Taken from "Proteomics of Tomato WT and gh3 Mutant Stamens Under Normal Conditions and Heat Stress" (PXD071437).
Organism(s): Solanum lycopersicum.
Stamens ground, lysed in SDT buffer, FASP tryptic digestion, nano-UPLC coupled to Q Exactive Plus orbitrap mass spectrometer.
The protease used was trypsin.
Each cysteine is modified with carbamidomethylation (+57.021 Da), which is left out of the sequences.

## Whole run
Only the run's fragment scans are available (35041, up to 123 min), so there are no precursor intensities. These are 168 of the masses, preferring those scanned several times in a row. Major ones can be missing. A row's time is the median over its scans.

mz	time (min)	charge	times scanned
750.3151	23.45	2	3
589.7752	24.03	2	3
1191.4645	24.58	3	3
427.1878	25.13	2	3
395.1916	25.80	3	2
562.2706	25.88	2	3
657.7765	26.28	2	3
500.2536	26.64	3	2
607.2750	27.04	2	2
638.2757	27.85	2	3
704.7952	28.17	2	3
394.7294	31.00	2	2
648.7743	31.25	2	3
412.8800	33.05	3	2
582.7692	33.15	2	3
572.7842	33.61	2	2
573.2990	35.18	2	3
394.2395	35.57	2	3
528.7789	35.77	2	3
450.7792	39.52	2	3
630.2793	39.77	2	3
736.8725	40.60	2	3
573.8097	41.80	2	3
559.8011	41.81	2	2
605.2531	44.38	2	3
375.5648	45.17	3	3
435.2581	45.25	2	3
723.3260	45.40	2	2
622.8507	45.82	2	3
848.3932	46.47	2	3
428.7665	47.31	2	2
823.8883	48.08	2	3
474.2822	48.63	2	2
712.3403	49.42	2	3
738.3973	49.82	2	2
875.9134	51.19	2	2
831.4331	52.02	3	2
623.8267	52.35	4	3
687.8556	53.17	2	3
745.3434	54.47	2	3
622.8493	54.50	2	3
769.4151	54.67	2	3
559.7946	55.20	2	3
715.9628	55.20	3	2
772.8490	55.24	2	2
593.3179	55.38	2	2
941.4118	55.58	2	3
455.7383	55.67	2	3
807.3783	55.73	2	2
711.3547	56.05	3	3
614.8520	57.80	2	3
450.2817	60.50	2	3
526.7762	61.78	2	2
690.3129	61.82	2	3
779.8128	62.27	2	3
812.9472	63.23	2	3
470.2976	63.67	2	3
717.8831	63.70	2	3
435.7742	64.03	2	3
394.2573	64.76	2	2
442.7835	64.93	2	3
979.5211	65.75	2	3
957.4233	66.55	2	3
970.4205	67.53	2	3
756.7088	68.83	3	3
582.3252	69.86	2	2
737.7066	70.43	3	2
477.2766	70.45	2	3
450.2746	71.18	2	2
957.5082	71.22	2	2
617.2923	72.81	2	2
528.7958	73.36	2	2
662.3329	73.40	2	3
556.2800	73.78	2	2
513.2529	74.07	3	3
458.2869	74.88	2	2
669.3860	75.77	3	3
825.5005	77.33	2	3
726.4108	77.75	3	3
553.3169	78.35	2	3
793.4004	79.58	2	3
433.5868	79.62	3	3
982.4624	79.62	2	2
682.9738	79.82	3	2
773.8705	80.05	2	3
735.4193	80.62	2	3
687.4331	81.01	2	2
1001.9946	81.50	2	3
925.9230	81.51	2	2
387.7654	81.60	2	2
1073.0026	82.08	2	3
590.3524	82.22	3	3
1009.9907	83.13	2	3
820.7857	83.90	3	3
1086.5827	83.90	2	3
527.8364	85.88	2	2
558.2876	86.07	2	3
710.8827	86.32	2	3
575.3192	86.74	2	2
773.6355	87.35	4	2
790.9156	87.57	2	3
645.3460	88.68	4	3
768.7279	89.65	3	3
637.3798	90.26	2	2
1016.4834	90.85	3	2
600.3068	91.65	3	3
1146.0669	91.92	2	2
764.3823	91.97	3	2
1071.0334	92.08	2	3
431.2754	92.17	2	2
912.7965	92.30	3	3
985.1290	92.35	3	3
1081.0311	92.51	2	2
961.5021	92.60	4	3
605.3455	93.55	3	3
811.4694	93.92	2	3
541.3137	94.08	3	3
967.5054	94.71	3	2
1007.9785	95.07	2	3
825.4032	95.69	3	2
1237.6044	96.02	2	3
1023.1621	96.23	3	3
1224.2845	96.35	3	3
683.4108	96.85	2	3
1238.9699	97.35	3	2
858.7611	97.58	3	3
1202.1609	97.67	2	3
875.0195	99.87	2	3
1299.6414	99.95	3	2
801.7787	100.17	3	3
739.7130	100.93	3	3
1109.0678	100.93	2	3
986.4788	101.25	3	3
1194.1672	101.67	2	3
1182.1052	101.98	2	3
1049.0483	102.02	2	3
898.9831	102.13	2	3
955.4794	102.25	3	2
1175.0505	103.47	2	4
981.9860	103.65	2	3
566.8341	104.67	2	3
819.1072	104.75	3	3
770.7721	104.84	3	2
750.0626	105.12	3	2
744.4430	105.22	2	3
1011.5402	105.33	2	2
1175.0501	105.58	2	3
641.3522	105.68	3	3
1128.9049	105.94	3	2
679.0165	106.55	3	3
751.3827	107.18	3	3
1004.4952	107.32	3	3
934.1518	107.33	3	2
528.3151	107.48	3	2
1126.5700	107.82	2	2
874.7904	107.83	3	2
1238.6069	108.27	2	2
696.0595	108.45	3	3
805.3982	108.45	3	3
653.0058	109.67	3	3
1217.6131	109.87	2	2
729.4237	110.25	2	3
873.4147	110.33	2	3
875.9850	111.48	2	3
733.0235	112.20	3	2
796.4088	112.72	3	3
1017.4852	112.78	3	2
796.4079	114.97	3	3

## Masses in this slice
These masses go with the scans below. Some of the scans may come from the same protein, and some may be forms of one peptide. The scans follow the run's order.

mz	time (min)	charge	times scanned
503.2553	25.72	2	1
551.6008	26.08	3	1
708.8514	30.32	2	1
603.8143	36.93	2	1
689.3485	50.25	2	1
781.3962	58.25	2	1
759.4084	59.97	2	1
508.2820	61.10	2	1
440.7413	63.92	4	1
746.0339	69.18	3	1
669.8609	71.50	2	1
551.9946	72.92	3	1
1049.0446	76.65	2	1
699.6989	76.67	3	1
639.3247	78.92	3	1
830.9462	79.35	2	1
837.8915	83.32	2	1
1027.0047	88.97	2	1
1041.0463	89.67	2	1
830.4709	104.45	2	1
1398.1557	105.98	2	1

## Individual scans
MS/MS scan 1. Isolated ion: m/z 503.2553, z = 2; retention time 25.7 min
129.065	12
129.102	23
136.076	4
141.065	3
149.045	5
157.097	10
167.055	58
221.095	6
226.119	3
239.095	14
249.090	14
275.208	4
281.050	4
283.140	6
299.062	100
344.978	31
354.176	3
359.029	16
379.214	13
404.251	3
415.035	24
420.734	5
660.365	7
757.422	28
Sequence: M[Oxidation]TPGQASLGK
Probability: 80%
From: lysine--tRNA ligase (A0A3Q7JE58), if the peptide is right
Assigned peaks:
129.065	12	none
129.102	23	y1-H2O
136.076	4	none
141.065	3	none
149.045	5	none
157.097	10	none
167.055	58	none
221.095	6	a2
226.119	3	none
239.095	14	none
249.090	14	b2
275.208	4	none
281.050	4	none
283.140	6	none
299.062	100	none
344.978	31	none
354.176	3	none
359.029	16	none
379.214	13	y8++
404.251	3	y4
415.035	24	none
420.734	5	y9-H2O++
660.365	7	y7
757.422	28	y8

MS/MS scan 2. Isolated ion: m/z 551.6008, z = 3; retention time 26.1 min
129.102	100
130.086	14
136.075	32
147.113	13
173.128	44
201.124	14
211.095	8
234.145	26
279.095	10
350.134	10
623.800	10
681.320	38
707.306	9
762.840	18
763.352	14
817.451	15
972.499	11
Sequence: KYYFELISDMTDK
Probability: 80%
From: Reverse transcriptase Ty1/copia-type domain-containing protein (A0A3Q7J5U2), if the peptide is right
Assigned peaks:
129.102	100	y1-H2O
130.086	14	y1-NH3
136.075	32	Y immonium
147.113	13	y1
173.128	44	none
201.124	14	none
211.095	8	none
234.145	26	none
279.095	10	none
350.134	10	none
623.800	10	none
681.320	38	y11++
707.306	9	none
762.840	18	y12++
763.352	14	none
817.451	15	none
972.499	11	none

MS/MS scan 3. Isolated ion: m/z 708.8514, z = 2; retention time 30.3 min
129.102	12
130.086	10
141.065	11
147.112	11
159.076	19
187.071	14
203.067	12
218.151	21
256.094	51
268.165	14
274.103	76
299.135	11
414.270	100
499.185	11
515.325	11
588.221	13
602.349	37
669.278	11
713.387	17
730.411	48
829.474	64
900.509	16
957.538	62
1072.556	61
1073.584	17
Sequence: ASDADGAVQSTPVAK
Probability: 99%
From: RRM domain-containing protein (A0A3Q7EZ38)
Assigned peaks:
129.102	12	y1-H2O
130.086	10	y1-NH3
141.065	11	b2-H2O
147.112	11	y1
159.076	19	b2
187.071	14	internal-DA
203.067	12	internal-SD
218.151	21	y2
256.094	51	b3-H2O
268.165	14	internal-PVA
274.103	76	b3
299.135	11	none
414.270	100	y4
499.185	11	b6-H2O
515.325	11	y5
588.221	13	b7
602.349	37	y6
669.278	11	b8-H2O
713.387	17	y7-NH3
730.411	48	y7
829.474	64	y8
900.509	16	y9
957.538	62	y10
1072.556	61	y11
1073.584	17	none

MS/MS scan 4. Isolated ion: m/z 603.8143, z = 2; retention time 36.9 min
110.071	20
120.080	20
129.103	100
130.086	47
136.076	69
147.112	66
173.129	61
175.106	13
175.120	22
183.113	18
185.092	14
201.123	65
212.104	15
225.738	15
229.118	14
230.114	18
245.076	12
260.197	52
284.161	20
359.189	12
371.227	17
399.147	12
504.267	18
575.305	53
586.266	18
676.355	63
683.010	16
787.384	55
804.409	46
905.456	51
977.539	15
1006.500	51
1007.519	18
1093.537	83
Sequence: ISTTQTADELK
Probability: 99%
From: peptidylprolyl isomerase (A0A3Q7H040)
Assigned peaks:
110.071	20	none
120.080	20	none
129.103	100	y1-H2O
130.086	47	y1-NH3
136.076	69	none
147.112	66	y1
173.129	61	a2
175.106	13	none
175.120	22	none
183.113	18	b2-H2O
185.092	14	none
201.123	65	b2
212.104	15	internal-TQ-H2O
225.738	15	none
229.118	14	none
230.114	18	internal-TQ
245.076	12	internal-DE
260.197	52	y2
284.161	20	b3-H2O
359.189	12	none
371.227	17	y3-H2O
399.147	12	none
504.267	18	y4
575.305	53	y5
586.266	18	none
676.355	63	y6
683.010	16	none
787.384	55	y7-NH3
804.409	46	y7
905.456	51	y8
977.539	15	none
1006.500	51	y9
1007.519	18	none
1093.537	83	y10

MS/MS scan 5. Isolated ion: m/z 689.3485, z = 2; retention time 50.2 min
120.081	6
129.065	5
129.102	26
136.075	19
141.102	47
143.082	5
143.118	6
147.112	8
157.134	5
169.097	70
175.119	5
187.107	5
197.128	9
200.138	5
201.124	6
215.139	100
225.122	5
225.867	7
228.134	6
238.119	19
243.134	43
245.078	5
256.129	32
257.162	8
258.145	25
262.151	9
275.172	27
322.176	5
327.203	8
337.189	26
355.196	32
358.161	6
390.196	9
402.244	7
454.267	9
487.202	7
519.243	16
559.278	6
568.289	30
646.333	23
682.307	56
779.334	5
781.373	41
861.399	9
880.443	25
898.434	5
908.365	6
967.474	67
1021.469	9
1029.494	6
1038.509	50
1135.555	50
Sequence: EIPASVVYEDQK
Probability: 99%
From: HIT domain-containing protein (LOC101259703, A0A3Q7F0Z5)
Assigned peaks:
120.081	6	none
129.065	5	none
129.102	26	y1-H2O
136.075	19	Y immonium
141.102	47	internal-PA-CO
143.082	5	none
143.118	6	none
147.112	8	y1
157.134	5	none
169.097	70	internal-PA
175.119	5	none
187.107	5	internal-SV
197.128	9	none
200.138	5	none
201.124	6	none
215.139	100	a2
225.122	5	b2-H2O
225.867	7	none
228.134	6	none
238.119	19	internal-PAS-H2O
243.134	43	b2
245.078	5	internal-ED
256.129	32	internal-PAS
257.162	8	y2-H2O
258.145	25	y2-NH3
262.151	9	none
275.172	27	y2
322.176	5	b3-H2O
327.203	8	none
337.189	26	none
355.196	32	internal-PASV
358.161	6	none
390.196	9	y3
402.244	7	none
454.267	9	internal-PASVV
487.202	7	none
519.243	16	y4
559.278	6	y10-H2O++
568.289	30	y10++
646.333	23	none
682.307	56	y5
779.334	5	none
781.373	41	y6
861.399	9	none
880.443	25	y7
898.434	5	none
908.365	6	none
967.474	67	y8
1021.469	9	none
1029.494	6	none
1038.509	50	y9
1135.555	50	y10

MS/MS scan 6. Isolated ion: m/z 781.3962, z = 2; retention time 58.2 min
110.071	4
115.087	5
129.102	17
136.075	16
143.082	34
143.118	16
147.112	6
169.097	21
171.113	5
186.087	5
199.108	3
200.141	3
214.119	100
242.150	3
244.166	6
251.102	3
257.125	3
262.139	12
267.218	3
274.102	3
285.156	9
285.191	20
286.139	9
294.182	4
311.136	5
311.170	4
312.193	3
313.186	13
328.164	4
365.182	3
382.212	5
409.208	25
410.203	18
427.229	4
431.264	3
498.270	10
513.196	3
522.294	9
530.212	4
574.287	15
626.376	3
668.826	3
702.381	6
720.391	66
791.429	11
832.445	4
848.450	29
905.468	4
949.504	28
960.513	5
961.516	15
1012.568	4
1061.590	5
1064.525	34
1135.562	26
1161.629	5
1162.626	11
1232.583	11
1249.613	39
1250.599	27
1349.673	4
Sequence: AAAVNADTGAPTIFDK
Probability: 99%
From: HIT domain-containing protein (LOC101259703, A0A3Q7F0Z5)
Assigned peaks:
110.071	4	none
115.087	5	a2
129.102	17	y1-H2O
136.075	16	none
143.082	34	b2
143.118	16	internal-AV-CO
147.112	6	y1
169.097	21	internal-AP
171.113	5	internal-AV
186.087	5	internal-NA
199.108	3	internal-PT
200.141	3	none
214.119	100	b3
242.150	3	internal-AAV
244.166	6	none
251.102	3	none
257.125	3	none
262.139	12	y2
267.218	3	none
274.102	3	internal-DTG
285.156	9	internal-AVN
285.191	20	a4
286.139	9	none
294.182	4	internal-PTI-H2O
311.136	5	none
311.170	4	none
312.193	3	internal-PTI
313.186	13	b4
328.164	4	none
365.182	3	none
382.212	5	none
409.208	25	y3
410.203	18	b5-NH3
427.229	4	b5
431.264	3	none
498.270	10	b6
513.196	3	none
522.294	9	y4
530.212	4	none
574.287	15	internal-PTIFD
626.376	3	none
668.826	3	none
702.381	6	y6-H2O
720.391	66	y6
791.429	11	y7
832.445	4	none
848.450	29	y8
905.468	4	none
949.504	28	y9
960.513	5	none
961.516	15	none
1012.568	4	none
1061.590	5	none
1064.525	34	y10
1135.562	26	y11
1161.629	5	none
1162.626	11	none
1232.583	11	y12-NH3
1249.613	39	y12
1250.599	27	none
1349.673	4	none

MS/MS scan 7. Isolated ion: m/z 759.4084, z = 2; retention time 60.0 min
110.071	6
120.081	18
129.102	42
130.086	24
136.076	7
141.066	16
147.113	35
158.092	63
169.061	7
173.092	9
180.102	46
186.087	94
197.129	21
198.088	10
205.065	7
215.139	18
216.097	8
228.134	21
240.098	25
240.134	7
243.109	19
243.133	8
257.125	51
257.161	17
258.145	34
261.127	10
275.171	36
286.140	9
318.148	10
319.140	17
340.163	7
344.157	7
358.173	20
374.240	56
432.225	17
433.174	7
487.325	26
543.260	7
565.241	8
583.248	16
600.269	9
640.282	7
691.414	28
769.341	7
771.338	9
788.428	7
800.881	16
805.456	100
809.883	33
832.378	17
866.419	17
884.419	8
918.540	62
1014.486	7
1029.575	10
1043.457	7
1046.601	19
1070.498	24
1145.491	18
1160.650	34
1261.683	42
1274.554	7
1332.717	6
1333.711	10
Sequence: NAATNQINGFIVQK
Probability: 99%
From: lysine--tRNA ligase (A0A3Q7JE58)
Assigned peaks:
110.071	6	none
120.081	18	F immonium
129.102	42	y1-H2O
130.086	24	y1-NH3
136.076	7	none
141.066	16	none
147.113	35	y1
158.092	63	a2
169.061	7	b2-NH3
173.092	9	internal-AT
180.102	46	none
186.087	94	b2
197.129	21	none
198.088	10	internal-TN-H2O
205.065	7	none
215.139	18	none
216.097	8	internal-TN
228.134	21	internal-IN
240.098	25	b3-NH3
240.134	7	none
243.109	19	internal-NQ
243.133	8	none
257.125	51	b3
257.161	17	y2-H2O
258.145	34	y2-NH3
261.127	10	none
275.171	36	y2
286.140	9	none
318.148	10	none
319.140	17	internal-NGF
340.163	7	b4-H2O
344.157	7	internal-TNQ
358.173	20	b4
374.240	56	y3
432.225	17	internal-INGF
433.174	7	none
487.325	26	y4
543.260	7	none
565.241	8	none
583.248	16	b6-NH3
600.269	9	b6
640.282	7	none
691.414	28	y6
769.341	7	none
771.338	9	none
788.428	7	y7-NH3
800.881	16	none
805.456	100	y7
809.883	33	none
832.378	17	none
866.419	17	b9-H2O
884.419	8	b9
918.540	62	y8
1014.486	7	none
1029.575	10	y9-NH3
1043.457	7	none
1046.601	19	y9
1070.498	24	none
1145.491	18	none
1160.650	34	y10
1261.683	42	y11
1274.554	7	none
1332.717	6	y12
1333.711	10	y12 13C

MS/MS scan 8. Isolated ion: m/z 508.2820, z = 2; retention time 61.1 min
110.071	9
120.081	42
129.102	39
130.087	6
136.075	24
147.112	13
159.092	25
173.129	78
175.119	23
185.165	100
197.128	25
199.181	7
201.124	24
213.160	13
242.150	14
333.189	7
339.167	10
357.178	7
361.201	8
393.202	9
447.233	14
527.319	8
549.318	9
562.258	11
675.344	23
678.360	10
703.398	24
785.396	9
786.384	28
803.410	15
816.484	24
Sequence: VIQLDNWK
Probability: 99%
From: Dolichyl-diphosphooligosaccharide--protein glycosyltransferase subunit 3B (LOC101256748, A0A3Q7FFF4)
Assigned peaks:
110.071	9	none
120.081	42	none
129.102	39	y1-H2O
130.087	6	y1-NH3
136.075	24	none
147.112	13	y1
159.092	25	W immonium
173.129	78	none
175.119	23	none
185.165	100	a2
197.128	25	none
199.181	7	none
201.124	24	none
213.160	13	b2
242.150	14	internal-IQ
333.189	7	y2
339.167	10	none
357.178	7	internal-QLD
361.201	8	none
393.202	9	y6-H2O++
447.233	14	y3
527.319	8	none
549.318	9	none
562.258	11	y4
675.344	23	y5
678.360	10	none
703.398	24	none
785.396	9	y6-H2O
786.384	28	y6-NH3
803.410	15	y6
816.484	24	none

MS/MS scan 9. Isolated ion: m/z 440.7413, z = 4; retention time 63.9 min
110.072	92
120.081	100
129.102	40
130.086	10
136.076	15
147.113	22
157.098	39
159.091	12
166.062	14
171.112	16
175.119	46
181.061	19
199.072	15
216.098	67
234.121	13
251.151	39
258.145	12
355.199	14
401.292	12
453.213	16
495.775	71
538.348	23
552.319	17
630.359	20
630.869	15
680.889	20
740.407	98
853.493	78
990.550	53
Sequence: SQSPTGVIHLSDHLLR
Probability: 99%
From: Dolichyl-diphosphooligosaccharide--protein glycosyltransferase subunit 3B (LOC101256748, A0A3Q7FFF4)
Assigned peaks:
110.072	92	H immonium
120.081	100	none
129.102	40	internal-GV-CO
130.086	10	none
136.076	15	none
147.113	22	none
157.098	39	internal-GV
159.091	12	none
166.062	14	none
171.112	16	none
175.119	46	y1
181.061	19	none
199.072	15	b2-NH3
216.098	67	b2
234.121	13	none
251.151	39	internal-IH
258.145	12	internal-TGV
355.199	14	internal-PTGV
401.292	12	y3
453.213	16	internal-HLSD
495.775	71	y8++
538.348	23	y4
552.319	17	y9++
630.359	20	y11++
630.869	15	none
680.889	20	y12++
740.407	98	y6
853.493	78	y7
990.550	53	y8

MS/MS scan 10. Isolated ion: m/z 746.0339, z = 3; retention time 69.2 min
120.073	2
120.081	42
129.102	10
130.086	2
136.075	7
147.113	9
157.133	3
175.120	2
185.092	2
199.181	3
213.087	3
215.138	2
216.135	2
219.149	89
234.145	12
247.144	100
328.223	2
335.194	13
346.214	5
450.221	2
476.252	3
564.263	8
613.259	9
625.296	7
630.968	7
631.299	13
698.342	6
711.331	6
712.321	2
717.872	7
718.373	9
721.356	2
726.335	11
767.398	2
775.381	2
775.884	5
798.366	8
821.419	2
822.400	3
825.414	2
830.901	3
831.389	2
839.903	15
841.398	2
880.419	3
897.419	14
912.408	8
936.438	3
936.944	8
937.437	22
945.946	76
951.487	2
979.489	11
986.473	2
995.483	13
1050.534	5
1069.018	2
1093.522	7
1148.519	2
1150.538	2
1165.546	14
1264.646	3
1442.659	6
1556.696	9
Sequence: VFVPDEDRLPGVNSFNDTSK
Probability: 99%
From: lysine--tRNA ligase (A0A3Q7JE58)
Assigned peaks:
120.073	2	none
120.081	42	F immonium
129.102	10	y1-H2O
130.086	2	y1-NH3
136.075	7	none
147.113	9	y1
157.133	3	none
175.120	2	none
185.092	2	internal-PD-CO
199.181	3	none
213.087	3	internal-PD
215.138	2	none
216.135	2	y2-H2O
219.149	89	a2
234.145	12	y2
247.144	100	b2
328.223	2	none
335.194	13	y3
346.214	5	b3
450.221	2	y4
476.252	3	none
564.263	8	y5
613.259	9	internal-PDEDR
625.296	7	none
630.968	7	y17+++
631.299	13	y12-NH3++
698.342	6	none
711.331	6	y6
712.321	2	none
717.872	7	y13++
718.373	9	y13++ 13C
721.356	2	none
726.335	11	none
767.398	2	none
775.381	2	y14++
775.884	5	none
798.366	8	y7
821.419	2	none
822.400	3	none
825.414	2	none
830.901	3	y15-H2O++
831.389	2	y15-NH3++
839.903	15	y15++
841.398	2	none
880.419	3	none
897.419	14	y16++
912.408	8	y8
936.438	3	none
936.944	8	y17-H2O++
937.437	22	y17-NH3++
945.946	76	y17++
951.487	2	none
979.489	11	none
986.473	2	y18-H2O++
995.483	13	y18++
1050.534	5	none
1069.018	2	y19++
1093.522	7	none
1148.519	2	y11-NH3
1150.538	2	none
1165.546	14	y11
1264.646	3	none
1442.659	6	none
1556.696	9	none

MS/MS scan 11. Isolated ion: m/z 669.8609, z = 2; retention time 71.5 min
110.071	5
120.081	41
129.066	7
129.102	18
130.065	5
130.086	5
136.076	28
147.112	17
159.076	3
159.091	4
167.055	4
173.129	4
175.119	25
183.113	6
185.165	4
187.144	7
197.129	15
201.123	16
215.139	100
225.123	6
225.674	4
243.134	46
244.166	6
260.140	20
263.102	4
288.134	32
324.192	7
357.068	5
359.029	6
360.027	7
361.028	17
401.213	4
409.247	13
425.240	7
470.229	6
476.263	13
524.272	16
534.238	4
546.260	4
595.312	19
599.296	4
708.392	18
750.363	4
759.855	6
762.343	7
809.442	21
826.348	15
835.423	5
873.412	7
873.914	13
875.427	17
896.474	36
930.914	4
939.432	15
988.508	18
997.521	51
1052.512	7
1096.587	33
Sequence: EIVTSTLADYVK
Probability: 99%
From: peptidylprolyl isomerase (A0A3Q7H040)
Assigned peaks:
110.071	5	none
120.081	41	none
129.066	7	none
129.102	18	y1-H2O
130.065	5	none
130.086	5	y1-NH3
136.076	28	Y immonium
147.112	17	y1
159.076	3	none
159.091	4	none
167.055	4	none
173.129	4	internal-VT-CO
175.119	25	none
183.113	6	internal-VT-H2O
185.165	4	none
187.144	7	none
197.129	15	none
201.123	16	internal-VT
215.139	100	a2
225.123	6	b2-H2O
225.674	4	none
243.134	46	b2
244.166	6	none
260.140	20	none
263.102	4	none
288.134	32	none
324.192	7	b3-H2O
357.068	5	none
359.029	6	none
360.027	7	none
361.028	17	none
401.213	4	none
409.247	13	y3
425.240	7	b4-H2O
470.229	6	none
476.263	13	none
524.272	16	y4
534.238	4	none
546.260	4	none
595.312	19	y5
599.296	4	none
708.392	18	y6
750.363	4	none
759.855	6	none
762.343	7	none
809.442	21	y7
826.348	15	none
835.423	5	none
873.412	7	none
873.914	13	none
875.427	17	none
896.474	36	y8
930.914	4	none
939.432	15	none
988.508	18	none
997.521	51	y9
1052.512	7	none
1096.587	33	y10

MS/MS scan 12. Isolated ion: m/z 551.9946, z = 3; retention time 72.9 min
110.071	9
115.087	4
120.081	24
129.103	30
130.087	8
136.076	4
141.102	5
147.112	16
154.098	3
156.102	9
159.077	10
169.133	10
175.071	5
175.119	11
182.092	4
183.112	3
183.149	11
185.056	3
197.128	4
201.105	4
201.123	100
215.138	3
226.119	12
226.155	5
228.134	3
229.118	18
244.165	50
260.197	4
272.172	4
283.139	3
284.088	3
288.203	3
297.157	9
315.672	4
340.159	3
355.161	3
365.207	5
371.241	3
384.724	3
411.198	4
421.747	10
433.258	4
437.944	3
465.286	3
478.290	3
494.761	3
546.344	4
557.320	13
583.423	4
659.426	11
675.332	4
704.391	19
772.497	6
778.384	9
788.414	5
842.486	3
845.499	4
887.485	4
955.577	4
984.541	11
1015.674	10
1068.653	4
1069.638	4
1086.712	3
Sequence: DINPQAPVHVLIIPK
Probability: 80%
From: HIT domain-containing protein (LOC101259703, A0A3Q7F0Z5), if the peptide is right
Assigned peaks:
110.071	9	H immonium
115.087	4	none
120.081	24	none
129.103	30	y1-H2O
130.087	8	y1-NH3
136.076	4	none
141.102	5	none
147.112	16	y1
154.098	3	none
156.102	9	none
159.077	10	none
169.133	10	none
175.071	5	none
175.119	11	none
182.092	4	none
183.112	3	none
183.149	11	none
185.056	3	none
197.128	4	none
201.105	4	none
201.123	100	a2
215.138	3	none
226.119	12	none
226.155	5	y2-H2O
228.134	3	none
229.118	18	b2
244.165	50	y2
260.197	4	none
272.172	4	none
283.139	3	none
284.088	3	none
288.203	3	none
297.157	9	internal-PQA
315.672	4	none
340.159	3	none
355.161	3	none
365.207	5	none
371.241	3	none
384.724	3	none
411.198	4	internal-NPQA
421.747	10	none
433.258	4	internal-PVHV
437.944	3	y12+++
465.286	3	none
478.290	3	none
494.761	3	none
546.344	4	internal-PVHVL
557.320	13	none
583.423	4	y5
659.426	11	internal-PVHVLI
675.332	4	none
704.391	19	none
772.497	6	none
778.384	9	none
788.414	5	none
842.486	3	none
845.499	4	none
887.485	4	none
955.577	4	none
984.541	11	none
1015.674	10	y9
1068.653	4	none
1069.638	4	none
1086.712	3	y10

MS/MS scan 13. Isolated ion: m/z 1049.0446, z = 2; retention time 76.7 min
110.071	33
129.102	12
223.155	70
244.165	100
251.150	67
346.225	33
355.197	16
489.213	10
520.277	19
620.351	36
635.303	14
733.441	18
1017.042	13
Sequence: HILQQLQNM[Oxidation]NIIDFEPK
Probability: 90%
From: 40S ribosomal protein S19 (LOC101268656, A0A3Q7J8R5)
Assigned peaks:
110.071	33	H immonium
129.102	12	y1-H2O
223.155	70	a2
244.165	100	y2
251.150	67	b2
346.225	33	b3-H2O
355.197	16	y3-H2O
489.213	10	internal-NM[Oxidation]NI
520.277	19	y4
620.351	36	b5
635.303	14	y5
733.441	18	b6
1017.042	13	p-CH4SO++

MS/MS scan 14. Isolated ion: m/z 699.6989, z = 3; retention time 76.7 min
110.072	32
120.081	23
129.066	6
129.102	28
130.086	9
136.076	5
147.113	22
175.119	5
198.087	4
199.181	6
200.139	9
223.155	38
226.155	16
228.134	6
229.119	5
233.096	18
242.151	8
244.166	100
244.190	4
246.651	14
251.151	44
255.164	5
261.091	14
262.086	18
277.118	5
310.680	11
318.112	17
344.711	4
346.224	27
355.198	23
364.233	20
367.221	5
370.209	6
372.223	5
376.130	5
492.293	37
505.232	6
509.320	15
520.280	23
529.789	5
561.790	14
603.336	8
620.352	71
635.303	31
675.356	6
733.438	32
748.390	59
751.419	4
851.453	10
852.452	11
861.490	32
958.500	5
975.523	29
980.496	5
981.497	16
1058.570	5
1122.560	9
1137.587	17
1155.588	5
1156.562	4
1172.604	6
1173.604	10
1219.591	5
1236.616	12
Same neutral mass as scan 13, at another charge and at about the same time. Shared peaks include scan 13's b2, b5, b6, y2, y4 and y5.
Sequence: HILQQLQNM[Oxidation]NIIDFEPK
Probability: 99%
From: 40S ribosomal protein S19 (LOC101268656, A0A3Q7J8R5)
Assigned peaks:
110.072	32	H immonium
120.081	23	F immonium
129.066	6	none
129.102	28	y1-H2O
130.086	9	y1-NH3
136.076	5	none
147.113	22	y1
175.119	5	none
198.087	4	none
199.181	6	none
200.139	9	internal-NI-CO
223.155	38	a2
226.155	16	y2-H2O
228.134	6	internal-NI
229.119	5	internal-ID
233.096	18	none
242.151	8	internal-LQ
244.166	100	y2
244.190	4	none
246.651	14	b4++
251.151	44	b2
255.164	5	none
261.091	14	none
262.086	18	internal-NM[Oxidation]
277.118	5	internal-FE
310.680	11	b5++
318.112	17	none
344.711	4	none
346.224	27	b3-H2O
355.198	23	y3-H2O
364.233	20	b3
367.221	5	b6++
370.209	6	internal-LQQ
372.223	5	none
376.130	5	internal-NM[Oxidation]N
492.293	37	b4
505.232	6	internal-IDFE
509.320	15	none
520.280	23	y4
529.789	5	none
561.790	14	b9++
603.336	8	none
620.352	71	b5
635.303	31	y5
675.356	6	b11++
733.438	32	b6
748.390	59	y6
751.419	4	none
851.453	10	none
852.452	11	none
861.490	32	b7
958.500	5	b8-NH3
975.523	29	b8
980.496	5	none
981.497	16	none
1058.570	5	b9-CH4SO
1122.560	9	b9
1137.587	17	none
1155.588	5	none
1156.562	4	none
1172.604	6	none
1173.604	10	none
1219.591	5	b10-NH3
1236.616	12	b10
Probable co-eluting peptide: MEGVETFDIDLK [z=2] - b2 261.09, b3 318.11, y5 603.34, y7 851.45, y8 980.50

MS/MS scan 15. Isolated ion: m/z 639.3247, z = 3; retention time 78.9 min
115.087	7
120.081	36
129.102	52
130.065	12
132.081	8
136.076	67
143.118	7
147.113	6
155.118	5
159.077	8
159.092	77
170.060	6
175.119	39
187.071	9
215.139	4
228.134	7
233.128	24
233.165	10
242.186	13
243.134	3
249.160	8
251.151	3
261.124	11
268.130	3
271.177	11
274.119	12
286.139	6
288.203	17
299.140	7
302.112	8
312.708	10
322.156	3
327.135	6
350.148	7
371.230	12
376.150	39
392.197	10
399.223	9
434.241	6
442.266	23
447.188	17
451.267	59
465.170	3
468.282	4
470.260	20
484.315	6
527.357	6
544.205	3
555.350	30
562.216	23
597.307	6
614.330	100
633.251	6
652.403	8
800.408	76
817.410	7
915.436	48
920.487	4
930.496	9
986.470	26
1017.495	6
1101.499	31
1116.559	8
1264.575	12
Sequence: LKELAPYDADWYYIR
Probability: 99%
From: 40S ribosomal protein S19 (LOC101268656, A0A3Q7J8R5)
Assigned peaks:
115.087	7	none
120.081	36	none
129.102	52	none
130.065	12	none
132.081	8	none
136.076	67	Y immonium
143.118	7	none
147.113	6	none
155.118	5	none
159.077	8	internal-DA-CO
159.092	77	W immonium
170.060	6	none
175.119	39	y1
187.071	9	internal-DA
215.139	4	internal-EL-CO
228.134	7	none
233.128	24	internal-PY-CO
233.165	10	none
242.186	13	b2
243.134	3	internal-EL
249.160	8	none
251.151	3	none
261.124	11	internal-PY
268.130	3	none
271.177	11	y2-NH3
274.119	12	internal-DW-CO
286.139	6	none
288.203	17	y2
299.140	7	internal-YY-CO
302.112	8	internal-DW
312.708	10	none
322.156	3	internal-WY-CO
327.135	6	internal-YY
350.148	7	internal-WY
371.230	12	b3
376.150	39	internal-PYD
392.197	10	y5-NH3++
399.223	9	none
434.241	6	y3-NH3
442.266	23	internal-KELA
447.188	17	internal-APYD
451.267	59	y3
465.170	3	none
468.282	4	none
470.260	20	none
484.315	6	b4
527.357	6	a5
544.205	3	none
555.350	30	b5
562.216	23	internal-PYDAD
597.307	6	y4-NH3
614.330	100	y4
633.251	6	none
652.403	8	b6
800.408	76	y5
817.410	7	none
915.436	48	y6
920.487	4	none
930.496	9	b8
986.470	26	y7
1017.495	6	none
1101.499	31	y8
1116.559	8	b10
1264.575	12	y9

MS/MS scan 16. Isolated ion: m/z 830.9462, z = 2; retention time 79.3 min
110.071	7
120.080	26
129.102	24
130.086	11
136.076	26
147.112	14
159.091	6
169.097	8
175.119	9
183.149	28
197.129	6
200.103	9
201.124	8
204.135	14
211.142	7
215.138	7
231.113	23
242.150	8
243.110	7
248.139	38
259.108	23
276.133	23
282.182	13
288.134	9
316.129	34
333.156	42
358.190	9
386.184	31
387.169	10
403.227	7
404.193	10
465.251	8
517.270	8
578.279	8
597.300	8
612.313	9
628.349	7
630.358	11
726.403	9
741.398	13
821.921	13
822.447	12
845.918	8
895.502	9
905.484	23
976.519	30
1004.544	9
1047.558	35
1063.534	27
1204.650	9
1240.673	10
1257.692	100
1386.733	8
Sequence: QFGAPLAAFQLNQQK
Probability: 50%
Not ruled out: QFGAPLAAFQINQQK (prob. 50%)
From: lysine--tRNA ligase (A0A3Q7JE58)
Assigned peaks, assuming the first:
110.071	7	none
120.080	26	F immonium
129.102	24	y1-H2O
130.086	11	y1-NH3
136.076	26	none
147.112	14	y1
159.091	6	none
169.097	8	internal-AP
175.119	9	none
183.149	28	internal-PL-CO
197.129	6	none
200.103	9	none
201.124	8	none
204.135	14	none
211.142	7	internal-PL
215.138	7	none
231.113	23	none
242.150	8	internal-QL
243.110	7	internal-NQ
248.139	38	a2
259.108	23	b2-NH3
276.133	23	b2
282.182	13	internal-APL
288.134	9	none
316.129	34	b3-NH3
333.156	42	b3
358.190	9	none
386.184	31	b4-H2O
387.169	10	b4-NH3
403.227	7	y3
404.193	10	b4
465.251	8	none
517.270	8	y4
578.279	8	none
597.300	8	b6-NH3
612.313	9	none
628.349	7	internal-PLAAFQ
630.358	11	y5
726.403	9	none
741.398	13	y6-NH3
821.921	13	none
822.447	12	none
845.918	8	none
895.502	9	none
905.484	23	y7
976.519	30	y8
1004.544	9	none
1047.558	35	y9
1063.534	27	none
1204.650	9	none
1240.673	10	y11-NH3
1257.692	100	y11
1386.733	8	none

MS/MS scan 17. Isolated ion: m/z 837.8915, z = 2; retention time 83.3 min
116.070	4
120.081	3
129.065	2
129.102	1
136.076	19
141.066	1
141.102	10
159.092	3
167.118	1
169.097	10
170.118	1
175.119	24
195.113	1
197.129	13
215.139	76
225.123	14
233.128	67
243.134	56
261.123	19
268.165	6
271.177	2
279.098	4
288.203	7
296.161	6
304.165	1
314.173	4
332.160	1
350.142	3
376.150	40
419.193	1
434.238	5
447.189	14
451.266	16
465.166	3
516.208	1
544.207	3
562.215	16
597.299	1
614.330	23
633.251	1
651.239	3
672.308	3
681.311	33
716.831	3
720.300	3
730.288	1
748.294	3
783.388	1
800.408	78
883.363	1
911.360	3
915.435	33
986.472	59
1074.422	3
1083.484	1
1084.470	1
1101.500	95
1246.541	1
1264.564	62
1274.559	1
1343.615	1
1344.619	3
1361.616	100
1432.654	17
Compared with scan 15, the neutral mass is about 241.18 Da lighter. Shared peaks include that scan's y2, y3, y4, y5, y6, y7, y8 and y9. Shifted by that mass: scan 15's b4 to 243.13 (b2 here), b5 to 314.17 (b3 here).
Sequence: ELAPYDADWYYIR
Probability: 99%
From: 40S ribosomal protein S19 (LOC101268656, A0A3Q7J8R5)
Assigned peaks:
116.070	4	none
120.081	3	none
129.065	2	none
129.102	1	none
136.076	19	Y immonium
141.066	1	none
141.102	10	internal-AP-CO
159.092	3	W immonium
167.118	1	none
169.097	10	internal-AP
170.118	1	none
175.119	24	y1
195.113	1	none
197.129	13	none
215.139	76	a2
225.123	14	b2-H2O
233.128	67	internal-PY-CO
243.134	56	b2
261.123	19	internal-PY
268.165	6	none
271.177	2	y2-NH3
279.098	4	internal-YD
288.203	7	y2
296.161	6	b3-H2O
304.165	1	none
314.173	4	b3
332.160	1	internal-APY
350.142	3	none
376.150	40	internal-PYD
419.193	1	none
434.238	5	y3-NH3
447.189	14	internal-APYD
451.266	16	y3
465.166	3	none
516.208	1	none
544.207	3	none
562.215	16	internal-PYDAD
597.299	1	y4-NH3
614.330	23	y4
633.251	1	none
651.239	3	none
672.308	3	y10-H2O++
681.311	33	y10++
716.831	3	y11++
720.300	3	none
730.288	1	none
748.294	3	internal-PYDADW
783.388	1	y5-NH3
800.408	78	y5
883.363	1	none
911.360	3	none
915.435	33	y6
986.472	59	y7
1074.422	3	none
1083.484	1	y8-H2O
1084.470	1	y8-NH3
1101.500	95	y8
1246.541	1	none
1264.564	62	y9
1274.559	1	none
1343.615	1	y10-H2O
1344.619	3	none
1361.616	100	y10
1432.654	17	y11

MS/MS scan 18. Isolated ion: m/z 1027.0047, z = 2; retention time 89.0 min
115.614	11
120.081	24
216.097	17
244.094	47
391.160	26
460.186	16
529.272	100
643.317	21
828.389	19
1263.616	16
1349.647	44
Sequence: NEFSLLSSSFLANNPGNNK
Probability: 90%
From: Dolichyl-diphosphooligosaccharide--protein glycosyltransferase subunit 3B (LOC101256748, A0A3Q7FFF4)
Assigned peaks:
115.614	11	none
120.081	24	F immonium
216.097	17	a2
244.094	47	b2
391.160	26	b3
460.186	16	b4-H2O
529.272	100	y5
643.317	21	y6
828.389	19	y8
1263.616	16	none
1349.647	44	y13

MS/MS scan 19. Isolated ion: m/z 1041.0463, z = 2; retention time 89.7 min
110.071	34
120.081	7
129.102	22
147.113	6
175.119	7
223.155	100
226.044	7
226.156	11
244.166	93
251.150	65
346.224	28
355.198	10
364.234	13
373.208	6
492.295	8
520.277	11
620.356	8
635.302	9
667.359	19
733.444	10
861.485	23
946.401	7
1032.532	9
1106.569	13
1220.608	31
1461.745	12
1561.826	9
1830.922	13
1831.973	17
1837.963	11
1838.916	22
Relative to scan 13, the neutral mass is about 16.00 Da lighter. The peaks in common include that scan's b2, b5, b6, y2, y4 and y5.
Sequence: HILQQLQNMNIIDFEPK
Probability: 99%
From: 40S ribosomal protein S19 (LOC101268656, A0A3Q7J8R5)
Assigned peaks:
110.071	34	H immonium
120.081	7	F immonium
129.102	22	y1-H2O
147.113	6	y1
175.119	7	none
223.155	100	a2
226.044	7	none
226.156	11	y2-H2O
244.166	93	y2
251.150	65	b2
346.224	28	b3-H2O
355.198	10	y3-H2O
364.234	13	b3
373.208	6	y3
492.295	8	b4
520.277	11	y4
620.356	8	b5
635.302	9	y5
667.359	19	b11++
733.444	10	b6
861.485	23	b7
946.401	7	none
1032.532	9	p-NH3++
1106.569	13	b9
1220.608	31	b10
1461.745	12	y12
1561.826	9	b13
1830.922	13	y15
1831.973	17	none
1837.963	11	b15
1838.916	22	none

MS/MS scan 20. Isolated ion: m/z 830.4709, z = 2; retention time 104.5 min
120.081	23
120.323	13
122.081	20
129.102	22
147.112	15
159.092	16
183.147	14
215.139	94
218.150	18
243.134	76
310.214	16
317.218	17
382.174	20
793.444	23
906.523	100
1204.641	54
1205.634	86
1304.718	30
Sequence: ELLGGNGILTDFLVAK
Probability: 90%
From: lysine--tRNA ligase (A0A3Q7JE58)
Assigned peaks:
120.081	23	F immonium
120.323	13	none
122.081	20	none
129.102	22	y1-H2O
147.112	15	y1
159.092	16	none
183.147	14	none
215.139	94	a2
218.150	18	y2
243.134	76	b2
310.214	16	none
317.218	17	y3
382.174	20	none
793.444	23	y7
906.523	100	y8
1204.641	54	none
1205.634	86	none
1304.718	30	y13

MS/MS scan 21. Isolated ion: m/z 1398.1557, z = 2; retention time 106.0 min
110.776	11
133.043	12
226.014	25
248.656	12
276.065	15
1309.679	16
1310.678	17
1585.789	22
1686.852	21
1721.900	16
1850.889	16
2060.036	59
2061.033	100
Sequence: AFCDLEPIYTFEGTYDINTLVTGR
Probability: 60%
From: lysine--tRNA ligase (A0A3Q7JE58), if the peptide is right
Assigned peaks:
110.776	11	none
133.043	12	C(cam) immonium
226.014	25	none
248.656	12	none
276.065	15	none
1309.679	16	y12
1310.678	17	y12 13C
1585.789	22	y14
1686.852	21	y15
1721.900	16	none
1850.889	16	none
2060.036	59	y18
2061.033	100	y18 13C

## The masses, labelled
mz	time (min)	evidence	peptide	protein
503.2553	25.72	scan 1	M[Oxidation]TPGQASLGK (uncertain)	lysine--tRNA ligase (A0A3Q7JE58), if the peptide is right
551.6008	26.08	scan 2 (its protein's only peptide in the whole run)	KYYFELISDMTDK (uncertain)	Reverse transcriptase Ty1/copia-type domain-containing protein (A0A3Q7J5U2), if the peptide is right (rests on one peptide)
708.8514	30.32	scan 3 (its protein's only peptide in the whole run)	ASDADGAVQSTPVAK	RRM domain-containing protein (A0A3Q7EZ38) (rests on one peptide)
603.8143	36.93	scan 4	ISTTQTADELK	peptidylprolyl isomerase (A0A3Q7H040)
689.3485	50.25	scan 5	EIPASVVYEDQK	HIT domain-containing protein (A0A3Q7F0Z5)
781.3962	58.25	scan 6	AAAVNADTGAPTIFDK	HIT domain-containing protein (A0A3Q7F0Z5)
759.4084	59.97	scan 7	NAATNQINGFIVQK	lysine--tRNA ligase (A0A3Q7JE58)
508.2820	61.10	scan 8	VIQLDNWK	Dolichyl-diphosphooligosaccharide--protein glycosyltransferase subunit 3B (A0A3Q7FFF4)
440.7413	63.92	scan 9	SQSPTGVIHLSDHLLR	Dolichyl-diphosphooligosaccharide--protein glycosyltransferase subunit 3B (A0A3Q7FFF4)
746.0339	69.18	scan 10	VFVPDEDRLPGVNSFNDTSK	lysine--tRNA ligase (A0A3Q7JE58)
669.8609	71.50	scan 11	EIVTSTLADYVK	peptidylprolyl isomerase (A0A3Q7H040)
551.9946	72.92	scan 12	DINPQAPVHVLIIPK (uncertain)	HIT domain-containing protein (A0A3Q7F0Z5), if the peptide is right
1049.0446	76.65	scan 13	HILQQLQNM[Oxidation]NIIDFEPK	40S ribosomal protein S19 (A0A3Q7J8R5)
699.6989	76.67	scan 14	HILQQLQNM[Oxidation]NIIDFEPK	40S ribosomal protein S19 (A0A3Q7J8R5)
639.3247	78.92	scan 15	LKELAPYDADWYYIR	40S ribosomal protein S19 (A0A3Q7J8R5)
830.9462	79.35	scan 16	QFGAPLAAFQLNQQK (I or L uncertain)	lysine--tRNA ligase (A0A3Q7JE58)
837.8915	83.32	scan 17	ELAPYDADWYYIR	40S ribosomal protein S19 (A0A3Q7J8R5)
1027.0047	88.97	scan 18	NEFSLLSSSFLANNPGNNK	Dolichyl-diphosphooligosaccharide--protein glycosyltransferase subunit 3B (A0A3Q7FFF4)
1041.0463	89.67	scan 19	HILQQLQNMNIIDFEPK	40S ribosomal protein S19 (A0A3Q7J8R5)
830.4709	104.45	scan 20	ELLGGNGILTDFLVAK	lysine--tRNA ligase (A0A3Q7JE58)
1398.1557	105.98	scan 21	AFCDLEPIYTFEGTYDINTLVTGR (uncertain)	lysine--tRNA ligase (A0A3Q7JE58), if the peptide is right

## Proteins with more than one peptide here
- Scans 4 and 11: 2 peptides of peptidylprolyl isomerase (A0A3Q7H040). These scans cover residues 680-691 and 702-712 of its 738 residues.
- Scans 5 and 6: 2 peptides of HIT domain-containing protein (LOC101259703, A0A3Q7F0Z5). These scans cover residues 58-73 and 78-89 of its 180 residues. Scan 12 may belong here too.
- Scans 7, 10, 16 and 20: 4 peptides of lysine--tRNA ligase (A0A3Q7JE58). These scans cover residues 772-785, 814-833, 866-880 and 932-947 of its 990 residues. Scans 1 and 21 may belong here too.
- Scans 8, 9 and 18: 3 peptides of Dolichyl-diphosphooligosaccharide--protein glycosyltransferase subunit 3B (LOC101256748, A0A3Q7FFF4). These scans cover residues 40-55, 90-108 and 319-326 of its 340 residues.
- Scans 13, 14, 15, 17 and 19: 3 peptides of 40S ribosomal protein S19 (LOC101268656, A0A3Q7J8R5). These scans cover residues 43-57 and 103-119 of its 143 residues.